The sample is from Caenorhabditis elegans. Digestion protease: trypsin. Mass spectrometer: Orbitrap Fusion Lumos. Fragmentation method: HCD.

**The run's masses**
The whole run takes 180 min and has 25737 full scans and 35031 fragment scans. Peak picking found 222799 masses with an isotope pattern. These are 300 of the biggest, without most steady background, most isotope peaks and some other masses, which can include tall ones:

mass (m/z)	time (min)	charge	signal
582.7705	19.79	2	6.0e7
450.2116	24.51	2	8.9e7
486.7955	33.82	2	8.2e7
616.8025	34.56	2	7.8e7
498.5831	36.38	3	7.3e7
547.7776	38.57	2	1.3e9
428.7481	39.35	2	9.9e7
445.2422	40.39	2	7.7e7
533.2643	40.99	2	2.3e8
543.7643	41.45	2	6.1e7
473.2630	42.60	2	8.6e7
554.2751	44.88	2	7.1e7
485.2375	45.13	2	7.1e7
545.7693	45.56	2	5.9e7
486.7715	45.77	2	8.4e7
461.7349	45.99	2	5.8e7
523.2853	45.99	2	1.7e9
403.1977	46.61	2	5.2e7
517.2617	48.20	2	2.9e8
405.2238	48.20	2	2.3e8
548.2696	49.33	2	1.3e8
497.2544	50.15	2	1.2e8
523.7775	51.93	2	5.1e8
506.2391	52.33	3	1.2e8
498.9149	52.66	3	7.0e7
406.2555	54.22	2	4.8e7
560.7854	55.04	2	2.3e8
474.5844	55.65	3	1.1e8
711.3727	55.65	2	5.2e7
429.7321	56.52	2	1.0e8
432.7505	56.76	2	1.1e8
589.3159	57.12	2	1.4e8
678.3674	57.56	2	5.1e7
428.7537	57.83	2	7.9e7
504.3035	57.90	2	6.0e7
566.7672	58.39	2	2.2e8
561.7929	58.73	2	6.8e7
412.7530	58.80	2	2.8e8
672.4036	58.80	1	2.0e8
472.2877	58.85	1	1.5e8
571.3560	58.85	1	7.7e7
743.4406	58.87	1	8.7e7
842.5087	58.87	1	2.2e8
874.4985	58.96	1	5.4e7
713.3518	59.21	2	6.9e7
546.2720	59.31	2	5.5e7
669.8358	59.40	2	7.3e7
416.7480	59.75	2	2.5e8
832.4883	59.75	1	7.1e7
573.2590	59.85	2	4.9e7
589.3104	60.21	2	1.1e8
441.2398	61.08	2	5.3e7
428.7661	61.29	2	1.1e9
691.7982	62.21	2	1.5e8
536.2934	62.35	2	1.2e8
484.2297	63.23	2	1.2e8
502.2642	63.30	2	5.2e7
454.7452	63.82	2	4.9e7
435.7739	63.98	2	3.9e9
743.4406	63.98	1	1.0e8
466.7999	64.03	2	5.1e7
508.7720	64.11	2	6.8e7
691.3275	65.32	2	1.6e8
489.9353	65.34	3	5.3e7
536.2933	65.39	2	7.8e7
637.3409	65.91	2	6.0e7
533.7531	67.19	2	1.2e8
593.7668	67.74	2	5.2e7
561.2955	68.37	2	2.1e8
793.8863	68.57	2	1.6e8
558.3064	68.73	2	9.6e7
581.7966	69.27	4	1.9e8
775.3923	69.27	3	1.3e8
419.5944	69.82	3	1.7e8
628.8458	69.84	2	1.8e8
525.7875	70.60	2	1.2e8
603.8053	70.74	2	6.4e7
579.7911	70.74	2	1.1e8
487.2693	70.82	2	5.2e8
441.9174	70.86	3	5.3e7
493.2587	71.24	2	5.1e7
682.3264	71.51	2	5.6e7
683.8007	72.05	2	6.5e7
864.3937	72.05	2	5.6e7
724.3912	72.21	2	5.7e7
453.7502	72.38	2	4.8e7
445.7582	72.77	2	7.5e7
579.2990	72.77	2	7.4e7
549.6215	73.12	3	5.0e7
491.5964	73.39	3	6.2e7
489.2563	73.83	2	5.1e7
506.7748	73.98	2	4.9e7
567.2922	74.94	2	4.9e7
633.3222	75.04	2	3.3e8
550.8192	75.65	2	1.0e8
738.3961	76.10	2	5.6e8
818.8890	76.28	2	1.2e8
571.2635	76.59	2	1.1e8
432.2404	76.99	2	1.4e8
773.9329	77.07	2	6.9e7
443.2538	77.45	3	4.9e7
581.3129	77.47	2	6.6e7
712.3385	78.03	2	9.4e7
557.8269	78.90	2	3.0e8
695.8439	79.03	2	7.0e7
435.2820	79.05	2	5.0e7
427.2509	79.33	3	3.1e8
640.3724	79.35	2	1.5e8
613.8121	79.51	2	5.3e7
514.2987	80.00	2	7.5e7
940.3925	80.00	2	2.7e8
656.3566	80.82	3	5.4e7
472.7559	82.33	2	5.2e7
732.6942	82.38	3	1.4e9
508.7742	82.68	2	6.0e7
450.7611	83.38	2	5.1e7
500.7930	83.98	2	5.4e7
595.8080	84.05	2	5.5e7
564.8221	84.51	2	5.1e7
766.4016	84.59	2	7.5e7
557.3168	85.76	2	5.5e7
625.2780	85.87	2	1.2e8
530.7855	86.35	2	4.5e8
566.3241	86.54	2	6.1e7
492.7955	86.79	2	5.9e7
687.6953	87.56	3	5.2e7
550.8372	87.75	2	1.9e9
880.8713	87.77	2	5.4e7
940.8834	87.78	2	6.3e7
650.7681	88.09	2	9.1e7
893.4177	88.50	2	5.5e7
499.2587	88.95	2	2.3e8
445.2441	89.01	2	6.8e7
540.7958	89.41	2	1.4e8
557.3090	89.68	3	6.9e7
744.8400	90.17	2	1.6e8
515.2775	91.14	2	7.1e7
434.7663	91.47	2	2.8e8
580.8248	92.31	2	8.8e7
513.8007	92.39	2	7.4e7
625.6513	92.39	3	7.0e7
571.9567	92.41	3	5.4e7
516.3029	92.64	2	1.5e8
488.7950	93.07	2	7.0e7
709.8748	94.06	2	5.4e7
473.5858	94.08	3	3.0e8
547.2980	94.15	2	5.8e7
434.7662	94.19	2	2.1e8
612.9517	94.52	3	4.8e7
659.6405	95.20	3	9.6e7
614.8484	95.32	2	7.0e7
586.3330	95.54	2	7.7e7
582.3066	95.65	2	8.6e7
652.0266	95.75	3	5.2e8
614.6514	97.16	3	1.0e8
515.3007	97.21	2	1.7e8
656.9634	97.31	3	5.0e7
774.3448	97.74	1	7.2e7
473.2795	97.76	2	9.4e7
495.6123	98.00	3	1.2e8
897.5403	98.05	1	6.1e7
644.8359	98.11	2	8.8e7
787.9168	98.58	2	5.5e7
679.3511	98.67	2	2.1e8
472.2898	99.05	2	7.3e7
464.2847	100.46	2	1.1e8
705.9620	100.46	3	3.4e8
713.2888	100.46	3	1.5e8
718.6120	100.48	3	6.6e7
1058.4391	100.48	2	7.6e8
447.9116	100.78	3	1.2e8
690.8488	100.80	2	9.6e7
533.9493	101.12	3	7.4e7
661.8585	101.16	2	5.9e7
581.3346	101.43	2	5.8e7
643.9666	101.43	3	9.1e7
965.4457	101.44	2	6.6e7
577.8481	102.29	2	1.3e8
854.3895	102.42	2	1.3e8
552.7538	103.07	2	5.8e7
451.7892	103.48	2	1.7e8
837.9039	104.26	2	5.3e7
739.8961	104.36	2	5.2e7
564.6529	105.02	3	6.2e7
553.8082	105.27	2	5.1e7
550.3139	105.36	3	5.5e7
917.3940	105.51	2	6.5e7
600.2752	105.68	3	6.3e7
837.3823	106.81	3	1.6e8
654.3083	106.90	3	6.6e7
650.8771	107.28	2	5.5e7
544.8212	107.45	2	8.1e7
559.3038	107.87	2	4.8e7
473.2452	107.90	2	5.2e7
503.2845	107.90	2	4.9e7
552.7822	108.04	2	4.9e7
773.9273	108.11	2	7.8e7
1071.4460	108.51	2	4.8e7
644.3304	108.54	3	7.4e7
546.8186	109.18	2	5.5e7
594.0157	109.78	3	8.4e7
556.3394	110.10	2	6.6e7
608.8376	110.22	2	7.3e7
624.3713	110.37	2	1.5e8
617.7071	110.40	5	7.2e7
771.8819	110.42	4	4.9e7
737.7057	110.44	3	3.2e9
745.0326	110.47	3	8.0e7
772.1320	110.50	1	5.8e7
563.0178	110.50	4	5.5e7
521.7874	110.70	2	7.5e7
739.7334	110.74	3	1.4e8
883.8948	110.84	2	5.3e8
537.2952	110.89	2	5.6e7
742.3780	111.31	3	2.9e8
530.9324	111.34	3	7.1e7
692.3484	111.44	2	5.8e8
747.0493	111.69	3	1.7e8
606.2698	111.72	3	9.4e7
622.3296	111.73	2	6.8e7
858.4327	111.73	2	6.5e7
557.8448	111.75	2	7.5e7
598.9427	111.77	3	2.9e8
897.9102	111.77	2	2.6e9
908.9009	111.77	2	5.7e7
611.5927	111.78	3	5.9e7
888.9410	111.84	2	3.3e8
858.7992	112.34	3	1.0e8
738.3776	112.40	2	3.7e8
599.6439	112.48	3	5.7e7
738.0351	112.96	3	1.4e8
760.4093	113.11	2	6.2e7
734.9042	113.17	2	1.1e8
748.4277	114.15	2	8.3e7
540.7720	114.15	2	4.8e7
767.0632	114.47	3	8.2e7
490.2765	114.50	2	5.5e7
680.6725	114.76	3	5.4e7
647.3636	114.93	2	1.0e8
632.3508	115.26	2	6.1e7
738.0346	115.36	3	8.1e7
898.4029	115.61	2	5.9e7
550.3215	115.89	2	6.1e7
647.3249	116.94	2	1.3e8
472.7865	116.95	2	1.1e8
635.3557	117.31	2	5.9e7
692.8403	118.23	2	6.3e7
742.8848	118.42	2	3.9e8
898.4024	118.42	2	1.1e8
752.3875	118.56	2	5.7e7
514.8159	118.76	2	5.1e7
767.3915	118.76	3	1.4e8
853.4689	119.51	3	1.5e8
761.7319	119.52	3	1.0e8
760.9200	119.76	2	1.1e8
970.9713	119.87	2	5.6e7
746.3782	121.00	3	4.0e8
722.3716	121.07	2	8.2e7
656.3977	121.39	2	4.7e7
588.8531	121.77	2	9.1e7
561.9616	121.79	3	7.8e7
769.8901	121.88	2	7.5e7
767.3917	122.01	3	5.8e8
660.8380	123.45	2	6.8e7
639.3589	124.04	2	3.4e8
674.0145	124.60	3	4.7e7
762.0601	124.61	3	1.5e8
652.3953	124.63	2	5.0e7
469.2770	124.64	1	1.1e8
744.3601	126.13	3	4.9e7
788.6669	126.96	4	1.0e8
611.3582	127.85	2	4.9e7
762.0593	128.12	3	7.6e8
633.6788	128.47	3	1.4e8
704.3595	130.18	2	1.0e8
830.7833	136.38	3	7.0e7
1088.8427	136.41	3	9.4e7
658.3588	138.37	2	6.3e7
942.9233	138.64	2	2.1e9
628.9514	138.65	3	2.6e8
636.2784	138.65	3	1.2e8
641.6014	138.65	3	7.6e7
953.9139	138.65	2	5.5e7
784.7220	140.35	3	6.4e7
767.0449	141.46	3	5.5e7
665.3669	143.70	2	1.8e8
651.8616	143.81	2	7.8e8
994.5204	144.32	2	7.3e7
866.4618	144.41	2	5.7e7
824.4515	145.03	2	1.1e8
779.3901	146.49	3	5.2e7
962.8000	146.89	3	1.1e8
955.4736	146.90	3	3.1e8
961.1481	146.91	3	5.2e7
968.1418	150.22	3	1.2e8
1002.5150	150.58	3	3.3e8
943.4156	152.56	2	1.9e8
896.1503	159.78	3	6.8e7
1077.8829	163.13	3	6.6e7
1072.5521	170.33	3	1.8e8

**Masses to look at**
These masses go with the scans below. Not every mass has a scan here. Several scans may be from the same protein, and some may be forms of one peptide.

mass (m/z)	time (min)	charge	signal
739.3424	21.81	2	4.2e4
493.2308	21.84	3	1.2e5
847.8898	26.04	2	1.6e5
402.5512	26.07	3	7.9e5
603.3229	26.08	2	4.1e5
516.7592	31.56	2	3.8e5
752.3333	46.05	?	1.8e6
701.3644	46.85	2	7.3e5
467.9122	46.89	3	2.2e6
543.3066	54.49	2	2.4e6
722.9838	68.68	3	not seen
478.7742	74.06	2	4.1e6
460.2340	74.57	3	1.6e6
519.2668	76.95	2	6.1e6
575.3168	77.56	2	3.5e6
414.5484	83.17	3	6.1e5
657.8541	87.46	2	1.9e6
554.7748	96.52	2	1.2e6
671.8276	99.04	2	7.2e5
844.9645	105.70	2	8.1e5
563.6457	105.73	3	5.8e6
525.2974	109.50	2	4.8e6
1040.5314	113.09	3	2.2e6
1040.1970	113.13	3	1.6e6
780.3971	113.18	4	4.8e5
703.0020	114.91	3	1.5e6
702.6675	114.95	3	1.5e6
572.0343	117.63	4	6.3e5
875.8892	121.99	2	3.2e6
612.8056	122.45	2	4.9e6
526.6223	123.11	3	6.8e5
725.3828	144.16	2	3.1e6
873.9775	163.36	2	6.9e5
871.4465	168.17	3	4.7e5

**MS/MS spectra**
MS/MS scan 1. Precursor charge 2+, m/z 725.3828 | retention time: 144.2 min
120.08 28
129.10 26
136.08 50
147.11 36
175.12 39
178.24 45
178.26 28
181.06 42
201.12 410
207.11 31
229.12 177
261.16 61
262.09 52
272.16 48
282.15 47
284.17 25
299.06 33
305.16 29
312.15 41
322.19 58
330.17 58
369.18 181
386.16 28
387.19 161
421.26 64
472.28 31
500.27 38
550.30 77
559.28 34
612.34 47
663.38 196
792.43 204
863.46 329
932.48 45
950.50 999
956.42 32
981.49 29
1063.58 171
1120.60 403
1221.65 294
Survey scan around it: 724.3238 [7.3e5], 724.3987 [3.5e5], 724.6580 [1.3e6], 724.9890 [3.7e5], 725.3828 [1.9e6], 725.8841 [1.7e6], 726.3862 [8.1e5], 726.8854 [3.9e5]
Fragment annotation: 120.08 is imm F, 175.12 is y1, 201.12 is a2, 229.12 is b2, 272.16 is internal-ITG, 305.16 is y2-NH3, 312.15 is b3-H2O, 322.19 is y2, 330.17 is b3, 369.18 is b4-H2O, 387.19 is b4, 421.26 is y3, 472.28 is a5, 500.27 is b5, 550.30 is y4, 663.38 is y5, 792.43 is y6, 863.46 is y7, 932.48 is y8-H2O, 950.50 is y8, 1063.58 is y9, 1120.60 is y10, 1221.65 is y11
Assignment: DITGLSAEIEVFR
Estimated probability: 0.99
Not ruled out: -
From: Intermediate filament protein ifc-2 (ifc-2, Q21067)

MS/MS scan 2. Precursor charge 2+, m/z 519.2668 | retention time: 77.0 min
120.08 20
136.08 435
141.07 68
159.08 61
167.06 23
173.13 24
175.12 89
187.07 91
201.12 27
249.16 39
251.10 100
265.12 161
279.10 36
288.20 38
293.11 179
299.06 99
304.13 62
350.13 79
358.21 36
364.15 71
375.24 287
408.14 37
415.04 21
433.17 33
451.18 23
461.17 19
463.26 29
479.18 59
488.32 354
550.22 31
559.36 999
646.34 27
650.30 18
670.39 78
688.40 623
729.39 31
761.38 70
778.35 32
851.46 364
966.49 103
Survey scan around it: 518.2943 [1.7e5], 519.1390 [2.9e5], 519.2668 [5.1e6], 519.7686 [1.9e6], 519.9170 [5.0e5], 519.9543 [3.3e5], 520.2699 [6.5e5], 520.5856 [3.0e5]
Fragment annotation: 136.08 is imm Y, 159.08 is a2, 173.13 is internal-IS-CO, 175.12 is y1, 187.07 is b2, 201.12 is internal-IS, 251.10 is internal-DY-CO, 265.12 is internal-YE-CO, 279.10 is internal-DY, 288.20 is y2, 293.11 is internal-YE, 350.13 is b3, 358.21 is y3-NH3, 364.15 is internal-YEA, 375.24 is y3, 408.14 is internal-DYE, 451.18 is a4, 461.17 is b4-H2O, 479.18 is b4, 488.32 is y4, 550.22 is b5, 559.36 is y5, 670.39 is y6-H2O, 688.40 is y6, 851.46 is y7, 966.49 is y8
Assignment: ADYEAISIR
Estimated probability: 0.99
Not ruled out: -
From: Intermediate filament protein ifc-2 (ifc-2, Q21067)

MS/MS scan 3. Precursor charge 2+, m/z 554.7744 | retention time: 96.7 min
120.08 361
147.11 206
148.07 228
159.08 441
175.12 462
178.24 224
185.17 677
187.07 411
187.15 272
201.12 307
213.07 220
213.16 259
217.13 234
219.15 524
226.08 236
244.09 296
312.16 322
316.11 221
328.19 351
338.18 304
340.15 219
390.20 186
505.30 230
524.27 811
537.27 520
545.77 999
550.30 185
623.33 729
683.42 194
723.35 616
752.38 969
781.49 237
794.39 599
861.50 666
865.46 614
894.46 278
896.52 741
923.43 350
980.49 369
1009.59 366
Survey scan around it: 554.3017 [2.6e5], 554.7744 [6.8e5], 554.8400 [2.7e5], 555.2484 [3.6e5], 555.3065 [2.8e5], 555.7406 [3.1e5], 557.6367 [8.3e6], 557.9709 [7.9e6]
Fragment annotation: 175.12 is y1, 226.08 is b2-H2O, 244.09 is b2, 338.18 is y2, 340.15 is b3-NH3, 524.27 is y3, 545.77 is p-H2O^2, 623.33 is y4, 752.38 is y5, 865.46 is y6, 980.49 is y7
Assignment: QDIEVWYR
Estimated probability: 0.99
Not ruled out: -
From: Intermediate filament protein ifc-2 (ifc-2, Q21067)

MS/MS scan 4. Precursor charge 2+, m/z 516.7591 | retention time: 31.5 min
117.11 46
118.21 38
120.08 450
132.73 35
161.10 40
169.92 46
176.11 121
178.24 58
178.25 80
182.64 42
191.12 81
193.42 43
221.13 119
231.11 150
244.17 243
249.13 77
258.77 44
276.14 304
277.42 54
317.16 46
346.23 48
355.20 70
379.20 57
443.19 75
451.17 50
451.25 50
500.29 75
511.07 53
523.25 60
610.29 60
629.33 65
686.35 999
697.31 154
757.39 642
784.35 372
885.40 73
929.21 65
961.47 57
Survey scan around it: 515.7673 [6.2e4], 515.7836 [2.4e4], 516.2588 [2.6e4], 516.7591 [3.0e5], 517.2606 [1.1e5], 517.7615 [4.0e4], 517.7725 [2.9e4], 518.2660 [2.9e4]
Fragment annotation: 120.08 is imm F, 244.17 is y2, 276.14 is b3, 355.20 is y3-NH3, 379.20 is y7^2, 500.29 is y4, 629.33 is y5, 686.35 is y6, 757.39 is y7
Assignment: AGFAGEQQPK
Estimated probability: 0.99
Not ruled out: -
From: Actin (arp-1, Q9NA98)

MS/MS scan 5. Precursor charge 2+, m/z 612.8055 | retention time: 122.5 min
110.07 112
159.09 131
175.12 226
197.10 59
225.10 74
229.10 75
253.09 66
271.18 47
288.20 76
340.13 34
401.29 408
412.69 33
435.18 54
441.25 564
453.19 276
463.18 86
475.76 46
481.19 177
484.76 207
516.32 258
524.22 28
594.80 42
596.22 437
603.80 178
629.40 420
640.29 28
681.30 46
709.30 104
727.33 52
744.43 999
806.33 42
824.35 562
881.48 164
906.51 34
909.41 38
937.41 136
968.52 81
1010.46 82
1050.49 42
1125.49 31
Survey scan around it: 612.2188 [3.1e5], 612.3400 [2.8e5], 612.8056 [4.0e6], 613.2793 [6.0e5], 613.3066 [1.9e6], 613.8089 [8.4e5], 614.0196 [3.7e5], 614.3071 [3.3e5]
Fragment annotation: 110.07 is imm H, 175.12 is y1, 197.10 is internal-SH-CO, 225.10 is internal-SH, 229.10 is a2, 253.09 is internal-HD, 271.18 is y2-NH3, 288.20 is y2, 340.13 is internal-SHD, 401.29 is y3, 441.25 is y7^2, 453.19 is a4, 463.18 is b4-H2O, 475.76 is y8-H2O^2, 481.19 is b4, 484.76 is y8^2, 516.32 is y4, 596.22 is b5, 603.80 is p-H2O^2, 629.40 is y5, 681.30 is a6, 709.30 is b6, 744.43 is y6, 881.48 is y7, 909.41 is a8, 937.41 is b8, 968.52 is y8, 1050.49 is b9
Assignment: C[Pyro-carbamidomethyl]LSHDIDILR
Estimated probability: 0.75
Not ruled out: -
From: Intermediate filament protein ifc-2 (ifc-2, Q21067), if the peptide is right

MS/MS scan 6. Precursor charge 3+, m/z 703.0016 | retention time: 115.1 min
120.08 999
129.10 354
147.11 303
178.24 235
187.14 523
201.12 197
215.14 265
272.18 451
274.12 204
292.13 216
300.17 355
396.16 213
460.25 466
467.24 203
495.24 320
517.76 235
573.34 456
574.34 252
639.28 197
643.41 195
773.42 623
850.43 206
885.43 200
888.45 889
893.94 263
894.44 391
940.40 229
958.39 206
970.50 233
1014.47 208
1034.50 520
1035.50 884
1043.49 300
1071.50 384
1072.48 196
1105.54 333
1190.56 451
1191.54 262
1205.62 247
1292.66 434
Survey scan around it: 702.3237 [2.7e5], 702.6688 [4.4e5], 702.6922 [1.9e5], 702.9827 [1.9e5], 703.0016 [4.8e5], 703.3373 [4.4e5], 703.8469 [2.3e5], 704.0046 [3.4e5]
Fragment annotation: 120.08 is imm F, 129.10 is y1-H2O, 147.11 is y1, 201.12 is y2-NH3, 292.13 is a3, 460.25 is y4, 573.34 is y5, 773.42 is y7, 850.43 is y17^2, 885.43 is y18-NH3^2, 888.45 is y8, 893.94 is y18^2, 894.44 is y18^2 isotope, 940.40 is b11-H2O, 958.39 is b11, 1035.50 is y9, 1043.49 is a12, 1071.50 is b12, 1205.62 is y11, 1292.66 is y12
Assignment: N[Deamidated]GFSGGGHVSGLFDAEINQAK picked at isotope +1
Estimated probability: 0.90
Not ruled out: -
From: Intermediate filament protein ifc-2 (ifc-2, Q21067)

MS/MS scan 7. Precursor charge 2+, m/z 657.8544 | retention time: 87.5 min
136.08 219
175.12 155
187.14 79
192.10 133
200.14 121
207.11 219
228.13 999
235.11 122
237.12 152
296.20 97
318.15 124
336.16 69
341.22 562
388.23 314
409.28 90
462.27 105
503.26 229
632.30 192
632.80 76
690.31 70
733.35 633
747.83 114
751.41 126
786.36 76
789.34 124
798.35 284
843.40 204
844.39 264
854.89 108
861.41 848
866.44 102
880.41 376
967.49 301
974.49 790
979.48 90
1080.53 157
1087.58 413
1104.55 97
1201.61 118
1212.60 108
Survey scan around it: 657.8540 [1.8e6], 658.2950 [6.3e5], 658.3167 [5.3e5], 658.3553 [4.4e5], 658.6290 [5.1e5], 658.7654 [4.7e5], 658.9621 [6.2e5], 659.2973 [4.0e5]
Fragment annotation: 175.12 is y1, 200.14 is a2, 228.13 is b2, 341.22 is b3, 388.23 is y3, 503.26 is y4, 632.30 is y5, 733.35 is y6, 843.40 is y7-H2O, 844.39 is y7-NH3, 861.41 is y7, 974.49 is y8, 1087.58 is y9, 1201.61 is y10
Assignment: INLLQTEN[Deamidated]NVR
Estimated probability: 0.98
Not ruled out: -
From: Intermediate filament protein ifc-2 (ifc-2, Q21067)

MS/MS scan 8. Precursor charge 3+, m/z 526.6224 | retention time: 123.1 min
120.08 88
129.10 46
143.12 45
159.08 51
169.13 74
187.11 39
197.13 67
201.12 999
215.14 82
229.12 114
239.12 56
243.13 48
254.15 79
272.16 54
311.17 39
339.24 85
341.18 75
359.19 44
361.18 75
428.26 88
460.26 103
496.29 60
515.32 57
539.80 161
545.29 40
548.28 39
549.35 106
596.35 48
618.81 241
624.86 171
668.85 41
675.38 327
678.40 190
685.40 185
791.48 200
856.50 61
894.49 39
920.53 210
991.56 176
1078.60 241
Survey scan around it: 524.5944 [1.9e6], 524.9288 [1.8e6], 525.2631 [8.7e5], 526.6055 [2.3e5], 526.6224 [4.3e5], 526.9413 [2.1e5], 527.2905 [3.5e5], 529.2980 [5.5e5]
Relative to scan 1, the neutral mass is about 128.09 Da heavier. The peaks in common include scan 1's b2. Shifted by that mass: scan 1's y3 to 549.35 (y4 here), y4 to 678.40 (y5 here), y5 to 791.48 (y6 here), y6 to 920.53 (y7 here), y7 to 991.56 (y8 here).
Fragment annotation: 120.08 is imm F, 129.10 is y1-H2O, 159.08 is internal-TG, 197.13 is internal-IT-H2O, 201.12 is a2, 215.14 is internal-IT, 229.12 is b2, 243.13 is internal-EI, 254.15 is internal-ITG-H2O, 272.16 is internal-ITG, 496.29 is y8^2, 539.80 is y9^2, 549.35 is y4, 596.35 is y10^2, 624.86 is y11^2, 675.38 is y12^2, 678.40 is y5, 791.48 is y6, 920.53 is y7, 991.56 is y8, 1078.60 is y9
Assignment: DITGLSAEIEVFRK
Estimated probability: 0.99
Not ruled out: -
From: Intermediate filament protein ifc-2 (ifc-2, Q21067)

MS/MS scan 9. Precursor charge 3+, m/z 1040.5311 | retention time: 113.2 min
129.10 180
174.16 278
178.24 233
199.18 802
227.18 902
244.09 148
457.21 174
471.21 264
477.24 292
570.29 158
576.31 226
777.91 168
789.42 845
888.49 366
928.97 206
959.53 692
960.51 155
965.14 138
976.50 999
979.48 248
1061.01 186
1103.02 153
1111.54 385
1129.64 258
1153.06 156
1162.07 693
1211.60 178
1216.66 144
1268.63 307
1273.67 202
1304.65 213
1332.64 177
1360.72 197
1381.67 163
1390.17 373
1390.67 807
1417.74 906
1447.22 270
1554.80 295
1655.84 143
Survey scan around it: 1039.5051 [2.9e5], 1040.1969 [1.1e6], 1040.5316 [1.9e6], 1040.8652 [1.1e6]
Fragment annotation: 199.18 is a2, 227.18 is b2, 244.09 is internal-N[Deamidated]GA, 477.24 is y5, 576.31 is y6, 777.91 is y18^2, 789.42 is y9, 888.49 is y10, 928.97 is y21^2, 959.53 is y11, 979.48 is y22^2, 1061.01 is y23^2, 1103.02 is y24-NH3^2, 1111.54 is y24^2, 1129.64 is y13, 1153.06 is y25-H2O^2, 1162.07 is y25^2, 1211.60 is y26^2, 1216.66 is y14, 1268.63 is y27^2, 1273.67 is y15, 1332.64 is y29^2, 1360.72 is y16, 1381.67 is y30-NH3^2, 1390.17 is y30^2, 1390.67 is y30^2 isotope, 1417.74 is y17, 1554.80 is y18, 1655.84 is y19
Assignment: ILLN[Deamidated]GANVTTYTSNTHGSGSGIAVGGVVGGSTR picked at isotope +1
Estimated probability: 0.90
Not ruled out: -
From: Intermediate filament protein ifc-2 (ifc-2, Q21067)

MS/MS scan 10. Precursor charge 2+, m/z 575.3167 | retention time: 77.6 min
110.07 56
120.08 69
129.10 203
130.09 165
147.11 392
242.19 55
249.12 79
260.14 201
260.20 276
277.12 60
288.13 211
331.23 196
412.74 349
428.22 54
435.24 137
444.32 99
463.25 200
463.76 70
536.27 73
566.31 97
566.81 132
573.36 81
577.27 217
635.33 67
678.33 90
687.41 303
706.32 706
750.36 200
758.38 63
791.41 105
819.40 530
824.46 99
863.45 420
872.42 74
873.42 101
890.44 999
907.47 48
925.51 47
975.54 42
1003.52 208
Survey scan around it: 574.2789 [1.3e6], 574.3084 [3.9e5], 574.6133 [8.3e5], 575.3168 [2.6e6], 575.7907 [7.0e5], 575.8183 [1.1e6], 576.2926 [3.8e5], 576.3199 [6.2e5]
Fragment annotation: 110.07 is imm H, 129.10 is y1-H2O, 130.09 is y1-NH3, 147.11 is y1, 242.19 is y2-H2O, 260.20 is y2, 331.23 is y3, 412.74 is y7^2, 428.22 is internal-NEIA, 444.32 is y4, 566.31 is p-H2O^2, 566.81 is p-NH3^2, 573.36 is y5, 577.27 is b5, 687.41 is y6, 706.32 is b6, 791.41 is a7, 819.40 is b7, 824.46 is y7, 872.42 is b8-H2O, 890.44 is b8, 925.51 is y8, 1003.52 is b9
Assignment: [Gln->pyro-Glu]-QLTHNEIALK
Estimated probability: 0.99
Not ruled out: -
From: Intermediate filament protein ifc-2 (ifc-2, Q21067)
Likely co-fragmented peptide: TWIDVSGSSAK (2+), giving 288.13 is b2, 536.27 is y6, 635.33 is y7, 750.36 is y8, 863.45 is y9

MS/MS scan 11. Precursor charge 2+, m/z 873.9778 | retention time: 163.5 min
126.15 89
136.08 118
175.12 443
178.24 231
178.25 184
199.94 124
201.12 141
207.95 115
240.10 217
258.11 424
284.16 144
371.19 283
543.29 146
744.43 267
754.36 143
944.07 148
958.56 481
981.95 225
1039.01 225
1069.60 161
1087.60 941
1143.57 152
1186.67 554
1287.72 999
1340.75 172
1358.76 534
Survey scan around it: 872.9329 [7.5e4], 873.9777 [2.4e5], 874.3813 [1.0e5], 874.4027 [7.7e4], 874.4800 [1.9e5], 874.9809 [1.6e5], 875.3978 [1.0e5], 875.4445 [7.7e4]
Fragment annotation: 175.12 is y1, 201.12 is internal-SL, 258.11 is b3-H2O, 371.19 is b4-H2O, 543.29 is b6-H2O, 744.43 is y6, 958.56 is y8, 1069.60 is y9-H2O, 1087.60 is y9, 1186.67 is y10, 1287.72 is y11, 1340.75 is y12-H2O, 1358.76 is y12
Assignment: STSLATVETLLEVLDR
Estimated probability: 0.90
Not ruled out: -
From: Translation initiation factor eIF2B subunit alpha (ZK1098.4, P34604)

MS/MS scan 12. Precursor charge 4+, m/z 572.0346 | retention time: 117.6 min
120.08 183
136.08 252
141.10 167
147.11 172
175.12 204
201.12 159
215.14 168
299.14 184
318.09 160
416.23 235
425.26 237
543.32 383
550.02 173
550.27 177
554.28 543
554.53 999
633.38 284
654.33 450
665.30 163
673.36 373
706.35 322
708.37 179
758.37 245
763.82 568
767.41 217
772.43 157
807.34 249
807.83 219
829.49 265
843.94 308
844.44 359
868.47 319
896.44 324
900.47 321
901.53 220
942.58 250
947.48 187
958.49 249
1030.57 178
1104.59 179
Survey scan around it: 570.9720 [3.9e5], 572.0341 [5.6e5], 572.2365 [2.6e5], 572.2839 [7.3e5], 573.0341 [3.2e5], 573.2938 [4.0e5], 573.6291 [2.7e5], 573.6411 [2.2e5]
Fragment annotation: 120.08 is imm F, 141.10 is a2, 175.12 is y1, 318.09 is internal-SDD, 425.26 is y3, 554.28 is y19^4, 554.53 is y19^4 isotope, 654.33 is y5, 665.30 is b12-NH3^2, 706.35 is y18^3, 767.41 is y6, 843.94 is y14^2, 844.44 is y14^2 isotope, 868.47 is y7, 900.47 is y15^2
Assignment: APSDDLFDRLDTATLNDHLR
Estimated probability: 0.90
Not ruled out: -
From: DNA topoisomerase 1 (top-1, O17966)

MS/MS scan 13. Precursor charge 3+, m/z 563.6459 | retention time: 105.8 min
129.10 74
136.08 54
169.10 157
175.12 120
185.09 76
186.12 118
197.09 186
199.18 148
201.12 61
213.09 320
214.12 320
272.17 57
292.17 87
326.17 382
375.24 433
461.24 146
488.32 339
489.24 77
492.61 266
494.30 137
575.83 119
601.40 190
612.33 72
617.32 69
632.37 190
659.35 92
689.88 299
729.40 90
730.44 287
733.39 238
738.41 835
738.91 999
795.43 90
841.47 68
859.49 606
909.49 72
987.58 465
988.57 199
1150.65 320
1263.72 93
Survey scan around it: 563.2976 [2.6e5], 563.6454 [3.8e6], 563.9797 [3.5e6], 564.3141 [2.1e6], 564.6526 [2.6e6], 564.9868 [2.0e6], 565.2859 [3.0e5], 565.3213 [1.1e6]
Fragment annotation: 136.08 is imm Y, 175.12 is y1, 185.09 is internal-PD-CO, 186.12 is a2, 197.09 is b2-NH3, 201.12 is internal-IS, 213.09 is internal-PD, 214.12 is b2, 292.17 is internal-YK, 326.17 is internal-PDL, 375.24 is y3, 488.32 is y4, 489.24 is internal-PDLY, 492.61 is y12^3, 494.30 is y8^2, 575.83 is y9^2, 601.40 is y5, 632.37 is y10^2, 689.88 is y11^2, 729.40 is y12-H2O^2, 730.44 is y6, 738.41 is y12^2, 738.91 is y12^2 isotope, 795.43 is y13^2, 841.47 is y7-H2O, 859.49 is y7, 987.58 is y8, 1150.65 is y9
Assignment: VNPDLYKEELISIR
Estimated probability: 0.99
Not ruled out: -
From: Intermediate filament protein ifc-2 (ifc-2, Q21067)

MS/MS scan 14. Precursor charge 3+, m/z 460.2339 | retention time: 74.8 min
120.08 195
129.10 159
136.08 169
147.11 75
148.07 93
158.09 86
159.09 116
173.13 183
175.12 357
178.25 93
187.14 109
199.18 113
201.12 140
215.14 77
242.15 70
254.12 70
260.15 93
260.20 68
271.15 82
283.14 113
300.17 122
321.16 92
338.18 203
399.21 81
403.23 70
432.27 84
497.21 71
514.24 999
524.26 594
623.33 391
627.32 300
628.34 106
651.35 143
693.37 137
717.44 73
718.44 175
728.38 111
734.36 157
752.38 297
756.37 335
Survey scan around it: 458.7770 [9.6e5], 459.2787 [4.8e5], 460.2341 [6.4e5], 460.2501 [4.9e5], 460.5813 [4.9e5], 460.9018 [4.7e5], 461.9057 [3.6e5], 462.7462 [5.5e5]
Against scan 3, this peptide measures about 270.15 Da heavier. The peaks in common include that scan's y1, y2, y3, y4 and y5. Shifted by that mass: that scan's b2 to 514.24 (b4 here).
Fragment annotation: 136.08 is imm Y, 158.09 is y1-NH3, 159.09 is imm W, 175.12 is y1, 271.15 is b2, 321.16 is y2-NH3, 338.18 is y2, 399.21 is b3, 497.21 is b4-NH3, 514.24 is b4, 524.26 is y3, 623.33 is y4, 627.32 is b5, 734.36 is y5-H2O, 752.38 is y5, 756.37 is b6
Assignment: NRQDIEVWYR
Estimated probability: 0.99
Not ruled out: -
From: Intermediate filament protein ifc-2 (ifc-2, Q21067)

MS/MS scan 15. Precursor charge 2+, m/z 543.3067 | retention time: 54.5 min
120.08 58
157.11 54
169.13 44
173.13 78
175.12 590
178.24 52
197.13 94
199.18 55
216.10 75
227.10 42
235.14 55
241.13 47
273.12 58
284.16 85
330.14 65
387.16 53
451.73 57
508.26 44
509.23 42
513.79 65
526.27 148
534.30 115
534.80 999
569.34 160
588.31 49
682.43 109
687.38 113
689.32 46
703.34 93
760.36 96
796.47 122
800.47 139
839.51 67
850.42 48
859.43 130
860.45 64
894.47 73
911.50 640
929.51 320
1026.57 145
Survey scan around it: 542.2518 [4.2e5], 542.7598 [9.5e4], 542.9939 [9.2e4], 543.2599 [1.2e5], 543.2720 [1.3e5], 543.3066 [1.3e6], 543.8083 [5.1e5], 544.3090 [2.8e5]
Fragment annotation: 157.11 is y1-H2O, 175.12 is y1, 273.12 is y2-NH3, 387.16 is y3-NH3, 534.30 is p-H2O^2, 534.80 is p-NH3^2, 569.34 is b5, 682.43 is b6, 687.38 is y6, 796.47 is b7, 800.47 is y7, 894.47 is b8-NH3, 911.50 is b8, 929.51 is y8
Assignment: REIGLLNDR
Estimated probability: 0.99
Not ruled out: -
From: Intermediate filament protein ifc-2 (ifc-2, Q21067) (or a close relative)

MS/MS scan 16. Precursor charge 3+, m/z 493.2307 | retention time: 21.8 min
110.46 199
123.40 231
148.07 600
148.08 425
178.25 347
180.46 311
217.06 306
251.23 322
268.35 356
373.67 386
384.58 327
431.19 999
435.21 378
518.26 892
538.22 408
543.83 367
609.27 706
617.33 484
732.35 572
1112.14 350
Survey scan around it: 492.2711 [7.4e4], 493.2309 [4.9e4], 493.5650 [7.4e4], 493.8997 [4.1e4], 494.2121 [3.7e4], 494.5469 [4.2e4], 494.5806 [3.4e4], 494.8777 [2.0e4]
Fragment annotation: 373.67 is b6^2, 431.19 is b7^2, 435.21 is y7^2, 518.26 is y4, 538.22 is b9^2, 609.27 is b5, 617.33 is y5, 732.35 is y6
Assignment: AHREDHDVDLDR
Estimated probability: 0.90
Not ruled out: -
From: Intermediate filament protein ifc-2 (ifc-2, Q21067)

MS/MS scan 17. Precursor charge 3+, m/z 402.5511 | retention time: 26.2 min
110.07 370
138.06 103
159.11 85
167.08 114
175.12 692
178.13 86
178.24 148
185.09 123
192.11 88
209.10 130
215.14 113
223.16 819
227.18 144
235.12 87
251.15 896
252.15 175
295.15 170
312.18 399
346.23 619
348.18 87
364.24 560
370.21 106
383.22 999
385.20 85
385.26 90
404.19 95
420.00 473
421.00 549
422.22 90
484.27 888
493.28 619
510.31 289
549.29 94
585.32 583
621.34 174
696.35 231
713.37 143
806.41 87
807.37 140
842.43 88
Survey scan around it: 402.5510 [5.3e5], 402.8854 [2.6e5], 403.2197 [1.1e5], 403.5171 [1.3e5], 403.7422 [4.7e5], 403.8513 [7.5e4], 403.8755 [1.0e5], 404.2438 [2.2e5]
Fragment annotation: 110.07 is imm H, 175.12 is y1, 192.11 is y3^2, 209.10 is internal-AH, 223.16 is a2, 227.18 is internal-IL, 251.15 is b2, 295.15 is y2-NH3, 312.18 is y2, 346.23 is b3-H2O, 348.18 is y6-H2O^2, 364.24 is b3, 383.22 is y3, 484.27 is y4, 493.28 is b4, 621.34 is b5, 696.35 is y6-NH3, 713.37 is y6, 806.41 is b7-NH3
Assignment: HILEQTTAHR
Estimated probability: 0.99
Not ruled out: -
From: Intermediate filament protein ifc-2 (ifc-2, Q21067)

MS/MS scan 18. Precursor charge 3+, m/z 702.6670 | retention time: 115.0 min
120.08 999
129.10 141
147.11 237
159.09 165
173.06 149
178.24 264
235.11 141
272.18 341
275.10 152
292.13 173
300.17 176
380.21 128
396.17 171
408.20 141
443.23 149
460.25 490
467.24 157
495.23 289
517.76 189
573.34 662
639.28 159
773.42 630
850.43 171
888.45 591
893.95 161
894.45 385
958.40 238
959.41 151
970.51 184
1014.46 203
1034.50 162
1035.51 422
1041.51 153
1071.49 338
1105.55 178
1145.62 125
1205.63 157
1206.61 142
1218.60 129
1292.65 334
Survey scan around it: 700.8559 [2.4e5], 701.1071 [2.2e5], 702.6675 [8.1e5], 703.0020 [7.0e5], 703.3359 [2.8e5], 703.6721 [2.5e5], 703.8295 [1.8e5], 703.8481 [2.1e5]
Fragment annotation: 120.08 is imm F, 129.10 is y1-H2O, 147.11 is y1, 173.06 is b2, 235.11 is internal-FS, 292.13 is a3, 443.23 is y4-NH3, 460.25 is y4, 573.34 is y5, 773.42 is y7, 850.43 is y17^2, 888.45 is y8, 893.95 is y18^2, 958.40 is b11, 1035.51 is y9, 1071.49 is b12, 1205.63 is y11, 1292.65 is y12
Assignment: N[Deamidated]GFSGGGHVSGLFDAEINQAK
Estimated probability: 0.95
Not ruled out: -
From: Intermediate filament protein ifc-2 (ifc-2, Q21067)

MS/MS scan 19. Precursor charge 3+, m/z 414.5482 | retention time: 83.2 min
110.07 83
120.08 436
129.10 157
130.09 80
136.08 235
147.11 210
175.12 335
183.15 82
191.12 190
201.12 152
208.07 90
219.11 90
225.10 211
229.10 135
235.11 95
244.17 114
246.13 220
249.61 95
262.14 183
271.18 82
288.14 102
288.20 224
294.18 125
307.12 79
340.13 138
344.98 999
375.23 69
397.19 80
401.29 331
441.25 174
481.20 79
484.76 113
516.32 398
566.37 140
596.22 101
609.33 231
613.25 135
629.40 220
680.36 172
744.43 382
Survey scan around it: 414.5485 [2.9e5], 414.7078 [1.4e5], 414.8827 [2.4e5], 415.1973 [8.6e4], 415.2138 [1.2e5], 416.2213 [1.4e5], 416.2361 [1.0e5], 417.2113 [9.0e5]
Fragment annotation: 110.07 is imm H, 175.12 is y1, 246.13 is a2, 249.61 is b4^2, 271.18 is y2-NH3, 288.20 is y2, 307.12 is b5^2, 340.13 is internal-SHD, 401.29 is y3, 441.25 is y7^2, 484.76 is y8^2, 516.32 is y4, 613.25 is b5, 629.40 is y5, 744.43 is y6
Assignment: C[Carbamidomethyl]LSHDIDILR
Estimated probability: 0.99
Not ruled out: -
From: Intermediate filament protein ifc-2 (ifc-2, Q21067)

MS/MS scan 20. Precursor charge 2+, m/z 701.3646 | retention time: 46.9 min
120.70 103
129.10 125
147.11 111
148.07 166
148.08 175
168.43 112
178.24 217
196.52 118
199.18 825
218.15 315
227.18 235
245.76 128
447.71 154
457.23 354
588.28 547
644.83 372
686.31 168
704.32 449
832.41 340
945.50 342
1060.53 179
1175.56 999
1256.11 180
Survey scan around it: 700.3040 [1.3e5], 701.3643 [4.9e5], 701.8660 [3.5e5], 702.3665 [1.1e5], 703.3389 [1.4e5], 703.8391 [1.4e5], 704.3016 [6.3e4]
Fragment annotation: 129.10 is y1-H2O, 147.11 is y1, 199.18 is a2, 218.15 is y2, 227.18 is b2, 457.23 is b4, 588.28 is y10^2, 644.83 is y11^2, 686.31 is y6-H2O, 704.32 is y6, 832.41 is y7, 945.50 is y8, 1060.53 is y9, 1175.56 is y10
Assignment: LIDDLKNNEEAK
Estimated probability: 0.99
Not ruled out: -
From: Intermediate filament protein ifc-2 (ifc-2, Q21067)

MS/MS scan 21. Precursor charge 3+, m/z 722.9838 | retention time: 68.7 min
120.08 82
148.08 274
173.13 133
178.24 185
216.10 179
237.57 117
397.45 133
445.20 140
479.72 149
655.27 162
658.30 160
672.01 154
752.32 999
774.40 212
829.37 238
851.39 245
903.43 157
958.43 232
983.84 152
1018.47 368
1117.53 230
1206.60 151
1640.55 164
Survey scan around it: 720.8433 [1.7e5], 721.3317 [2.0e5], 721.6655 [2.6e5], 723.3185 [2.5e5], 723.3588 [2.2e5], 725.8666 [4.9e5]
Fragment annotation: 479.72 is b9^2, 752.32 is y6, 829.37 is b8, 851.39 is y7, 958.43 is b9
Assignment: AGNEKDVDEAADTVGC[Carbamidomethyl]C[Carbamidomethyl]SLR
Estimated probability: 0.60
Not ruled out: -
From: DNA topoisomerase 1 (top-1, O17966), if the peptide is right

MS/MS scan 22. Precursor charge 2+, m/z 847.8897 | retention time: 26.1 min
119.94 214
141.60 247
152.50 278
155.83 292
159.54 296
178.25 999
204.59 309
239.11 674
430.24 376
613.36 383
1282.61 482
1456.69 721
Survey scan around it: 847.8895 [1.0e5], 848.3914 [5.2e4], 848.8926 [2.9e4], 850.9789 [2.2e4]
Fragment annotation: 239.11 is b2, 430.24 is y4, 1282.61 is y12, 1456.69 is y14
Assignment: THSSSNTSYSNVPASR
Estimated probability: 0.60
Not ruled out: -
From: Intermediate filament protein ifc-2 (ifc-2, Q21067), if the peptide is right

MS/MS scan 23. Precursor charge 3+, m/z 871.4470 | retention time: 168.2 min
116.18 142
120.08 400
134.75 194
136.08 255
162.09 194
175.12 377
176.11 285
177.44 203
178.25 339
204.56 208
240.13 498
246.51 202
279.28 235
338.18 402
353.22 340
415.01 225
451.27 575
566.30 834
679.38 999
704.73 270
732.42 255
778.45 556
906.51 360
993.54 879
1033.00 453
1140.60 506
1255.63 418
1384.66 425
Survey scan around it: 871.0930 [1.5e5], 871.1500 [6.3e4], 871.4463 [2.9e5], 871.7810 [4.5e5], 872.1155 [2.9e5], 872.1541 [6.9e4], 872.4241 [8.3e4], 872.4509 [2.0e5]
Fragment annotation: 120.08 is imm F, 136.08 is imm Y, 175.12 is y1, 240.13 is internal-APA, 338.18 is y2, 353.22 is internal-LAPA, 451.27 is y3, 566.30 is y4, 679.38 is y5, 778.45 is y6, 906.51 is y7, 993.54 is y8, 1140.60 is y9, 1255.63 is y10, 1384.66 is y11
Assignment: FTSLAPAALLDQEDFSQVLDLYR
Estimated probability: 0.99
Not ruled out: -
From: Translation initiation factor eIF2B subunit alpha (ZK1098.4, P34604)

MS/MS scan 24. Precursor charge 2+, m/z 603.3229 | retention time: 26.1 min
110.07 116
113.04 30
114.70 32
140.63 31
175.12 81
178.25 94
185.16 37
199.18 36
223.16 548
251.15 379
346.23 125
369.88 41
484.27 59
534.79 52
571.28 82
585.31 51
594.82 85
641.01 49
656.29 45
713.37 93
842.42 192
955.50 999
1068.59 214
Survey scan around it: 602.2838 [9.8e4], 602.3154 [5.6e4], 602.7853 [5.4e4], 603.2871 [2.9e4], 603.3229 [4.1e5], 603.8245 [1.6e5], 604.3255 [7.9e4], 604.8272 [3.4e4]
The same neutral mass as scan 17, at another charge and at about the same time. The peaks in common include scan 17's b2, y1, y4 and y6.
Fragment annotation: 110.07 is imm H, 175.12 is y1, 223.16 is a2, 251.15 is b2, 346.23 is b3-H2O, 484.27 is y4, 534.79 is y9^2, 585.31 is y5, 594.82 is p-NH3^2, 713.37 is y6, 842.42 is y7, 955.50 is y8, 1068.59 is y9
Assignment: HILEQTTAHR
Estimated probability: 0.99
Not ruled out: -
From: Intermediate filament protein ifc-2 (ifc-2, Q21067)

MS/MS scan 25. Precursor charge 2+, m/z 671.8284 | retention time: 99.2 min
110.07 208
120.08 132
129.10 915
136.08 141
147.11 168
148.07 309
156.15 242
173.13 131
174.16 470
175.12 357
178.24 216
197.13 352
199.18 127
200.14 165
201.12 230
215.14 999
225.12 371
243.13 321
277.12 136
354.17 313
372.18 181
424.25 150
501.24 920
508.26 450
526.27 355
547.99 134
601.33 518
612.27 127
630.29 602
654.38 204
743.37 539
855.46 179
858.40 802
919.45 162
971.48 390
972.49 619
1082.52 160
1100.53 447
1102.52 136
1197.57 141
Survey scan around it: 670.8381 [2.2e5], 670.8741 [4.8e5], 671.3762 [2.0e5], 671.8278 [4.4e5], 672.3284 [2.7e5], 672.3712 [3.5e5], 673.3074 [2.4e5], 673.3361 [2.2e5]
Fragment annotation: 175.12 is y1, 215.14 is a2, 225.12 is b2-H2O, 243.13 is b2, 354.17 is b3-H2O, 372.18 is b3, 501.24 is y4, 612.27 is y5-H2O, 630.29 is y5, 743.37 is y6, 858.40 is y7, 971.48 is y8, 1082.52 is y9-H2O, 1100.53 is y9
Assignment: EIELDIEPNDR
Estimated probability: 0.99
Not ruled out: -
From: Ubiquitin-like protein NEDD8 (ned-8, Q93725)

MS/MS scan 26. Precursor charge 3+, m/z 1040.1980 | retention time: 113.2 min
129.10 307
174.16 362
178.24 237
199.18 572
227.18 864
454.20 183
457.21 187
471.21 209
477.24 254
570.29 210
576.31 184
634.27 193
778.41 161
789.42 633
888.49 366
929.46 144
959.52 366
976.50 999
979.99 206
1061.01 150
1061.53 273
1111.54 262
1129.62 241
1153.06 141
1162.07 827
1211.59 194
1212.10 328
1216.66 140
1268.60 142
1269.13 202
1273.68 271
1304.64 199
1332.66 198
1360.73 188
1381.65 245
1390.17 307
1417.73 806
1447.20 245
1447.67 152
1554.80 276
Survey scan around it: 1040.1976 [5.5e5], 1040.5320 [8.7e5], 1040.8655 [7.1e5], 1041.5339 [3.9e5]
Fragment annotation: 199.18 is a2, 227.18 is b2, 477.24 is y5, 576.31 is y6, 789.42 is y9, 888.49 is y10, 959.52 is y11, 1061.01 is y23^2, 1111.54 is y24^2, 1129.62 is y13, 1153.06 is y25-H2O^2, 1162.07 is y25^2, 1211.59 is y26^2, 1212.10 is y26^2 isotope, 1216.66 is y14, 1268.60 is y27^2, 1273.68 is y15, 1332.66 is y29^2, 1360.73 is y16, 1381.65 is y30-NH3^2, 1390.17 is y30^2, 1417.73 is y17, 1554.80 is y18
Assignment: ILLN[Deamidated]GANVTTYTSNTHGSGSGIAVGGVVGGSTR
Estimated probability: 0.90
Not ruled out: ILLNGAN[Deamidated]VTTYTSNTHGSGSGIAVGGVVGGSTR (0.05)
These differ only in where the modification sits.
From: Intermediate filament protein ifc-2 (ifc-2, Q21067)

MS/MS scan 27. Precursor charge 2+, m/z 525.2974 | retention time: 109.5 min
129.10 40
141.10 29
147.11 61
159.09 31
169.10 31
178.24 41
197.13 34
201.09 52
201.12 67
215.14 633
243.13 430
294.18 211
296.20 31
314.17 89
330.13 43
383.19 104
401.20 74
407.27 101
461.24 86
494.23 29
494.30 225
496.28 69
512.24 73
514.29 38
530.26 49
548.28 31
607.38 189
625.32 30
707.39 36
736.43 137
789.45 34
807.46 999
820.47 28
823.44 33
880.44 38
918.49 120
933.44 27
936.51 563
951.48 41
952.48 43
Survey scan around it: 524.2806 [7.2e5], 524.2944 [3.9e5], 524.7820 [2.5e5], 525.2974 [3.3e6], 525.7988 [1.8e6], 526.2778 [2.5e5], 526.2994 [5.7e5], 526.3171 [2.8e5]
Fragment annotation: 129.10 is y1-H2O, 147.11 is y1, 201.09 is internal-EA, 201.12 is internal-IS, 215.14 is a2, 243.13 is b2, 294.18 is y2, 314.17 is b3, 330.13 is internal-EAE, 401.20 is internal-AEIS, 407.27 is y3, 494.30 is y4, 607.38 is y5, 625.32 is b6-H2O, 736.43 is y6, 789.45 is y7-H2O, 807.46 is y7, 918.49 is y8-H2O, 936.51 is y8
Assignment: IEAEISLFK
Estimated probability: 0.99
Not ruled out: -
From: Intermediate filament protein ifc-2 (ifc-2, Q21067)

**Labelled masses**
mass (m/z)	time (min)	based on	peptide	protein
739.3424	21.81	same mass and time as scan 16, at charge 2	AHREDHDVDLDR	ifc-2
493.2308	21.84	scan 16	AHREDHDVDLDR	ifc-2
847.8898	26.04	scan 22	THSSSNTSYSNVPASR (uncertain)	ifc-2, if the peptide is right
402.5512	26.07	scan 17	HILEQTTAHR	ifc-2
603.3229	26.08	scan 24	HILEQTTAHR	ifc-2
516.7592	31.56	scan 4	AGFAGEQQPK	arp-1
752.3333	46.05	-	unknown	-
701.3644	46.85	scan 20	LIDDLKNNEEAK	ifc-2
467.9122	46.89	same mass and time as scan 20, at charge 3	LIDDLKNNEEAK	ifc-2
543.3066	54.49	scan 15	REIGLLNDR	ifc-2 (or a close relative)
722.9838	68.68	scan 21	AGNEKDVDEAADTVGC[Carbamidomethyl]C[Carbamidomethyl]SLR (uncertain)	top-1, if the peptide is right
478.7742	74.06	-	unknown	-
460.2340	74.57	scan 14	NRQDIEVWYR	ifc-2
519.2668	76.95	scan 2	ADYEAISIR	ifc-2
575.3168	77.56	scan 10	[Gln->pyro-Glu]-QLTHNEIALK	ifc-2
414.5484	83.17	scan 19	C[Carbamidomethyl]LSHDIDILR	ifc-2
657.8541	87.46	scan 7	INLLQTEN[Deamidated]NVR	ifc-2
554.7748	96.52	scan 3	QDIEVWYR	ifc-2
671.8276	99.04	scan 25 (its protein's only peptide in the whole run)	EIELDIEPNDR	ned-8 (rests on one peptide)
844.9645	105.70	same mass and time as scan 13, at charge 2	VNPDLYKEELISIR	ifc-2
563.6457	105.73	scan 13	VNPDLYKEELISIR	ifc-2
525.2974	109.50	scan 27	IEAEISLFK	ifc-2
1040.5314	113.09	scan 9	ILLN[Deamidated]GANVTTYTSNTHGSGSGIAVGGVVGGSTR picked at isotope +1	ifc-2
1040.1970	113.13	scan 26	ILLN[Deamidated]GANVTTYTSNTHGSGSGIAVGGVVGGSTR (site uncertain)	ifc-2
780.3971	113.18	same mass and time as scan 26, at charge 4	ILLN[Deamidated]GANVTTYTSNTHGSGSGIAVGGVVGGSTR (site uncertain)	ifc-2
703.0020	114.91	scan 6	N[Deamidated]GFSGGGHVSGLFDAEINQAK picked at isotope +1	ifc-2
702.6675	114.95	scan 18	N[Deamidated]GFSGGGHVSGLFDAEINQAK	ifc-2
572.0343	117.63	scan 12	APSDDLFDRLDTATLNDHLR	top-1
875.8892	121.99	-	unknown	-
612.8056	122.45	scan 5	C[Pyro-carbamidomethyl]LSHDIDILR (uncertain)	ifc-2, if the peptide is right
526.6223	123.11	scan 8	DITGLSAEIEVFRK	ifc-2
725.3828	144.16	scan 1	DITGLSAEIEVFR	ifc-2
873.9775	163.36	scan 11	STSLATVETLLEVLDR	ZK1098.4
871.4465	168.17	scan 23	FTSLAPAALLDQEDFSQVLDLYR	ZK1098.4

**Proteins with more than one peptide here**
- Scans 1, 2, 3, 6, 7, 8, 9, 10, 13, 14, 15, 16, 17, 18, 19, 20, 24, 26 and 27: 16 peptides of Intermediate filament protein ifc-2 (ifc-2, Q21067). These scans cover residues 53-61, 78-118, 124-137, 148-159, 163-171, 200-209, 223-233, 266-284, 297-310, 333-344 and 390-422 of its 622 residues. 1 of the peptides could also come from a close relative. Scans 5 and 22 may belong here too.
- Scans 11 and 23: 2 peptides of Translation initiation factor eIF2B subunit alpha (ZK1098.4, P34604). These scans cover residues 21-36 and 76-98 of its 305 residues.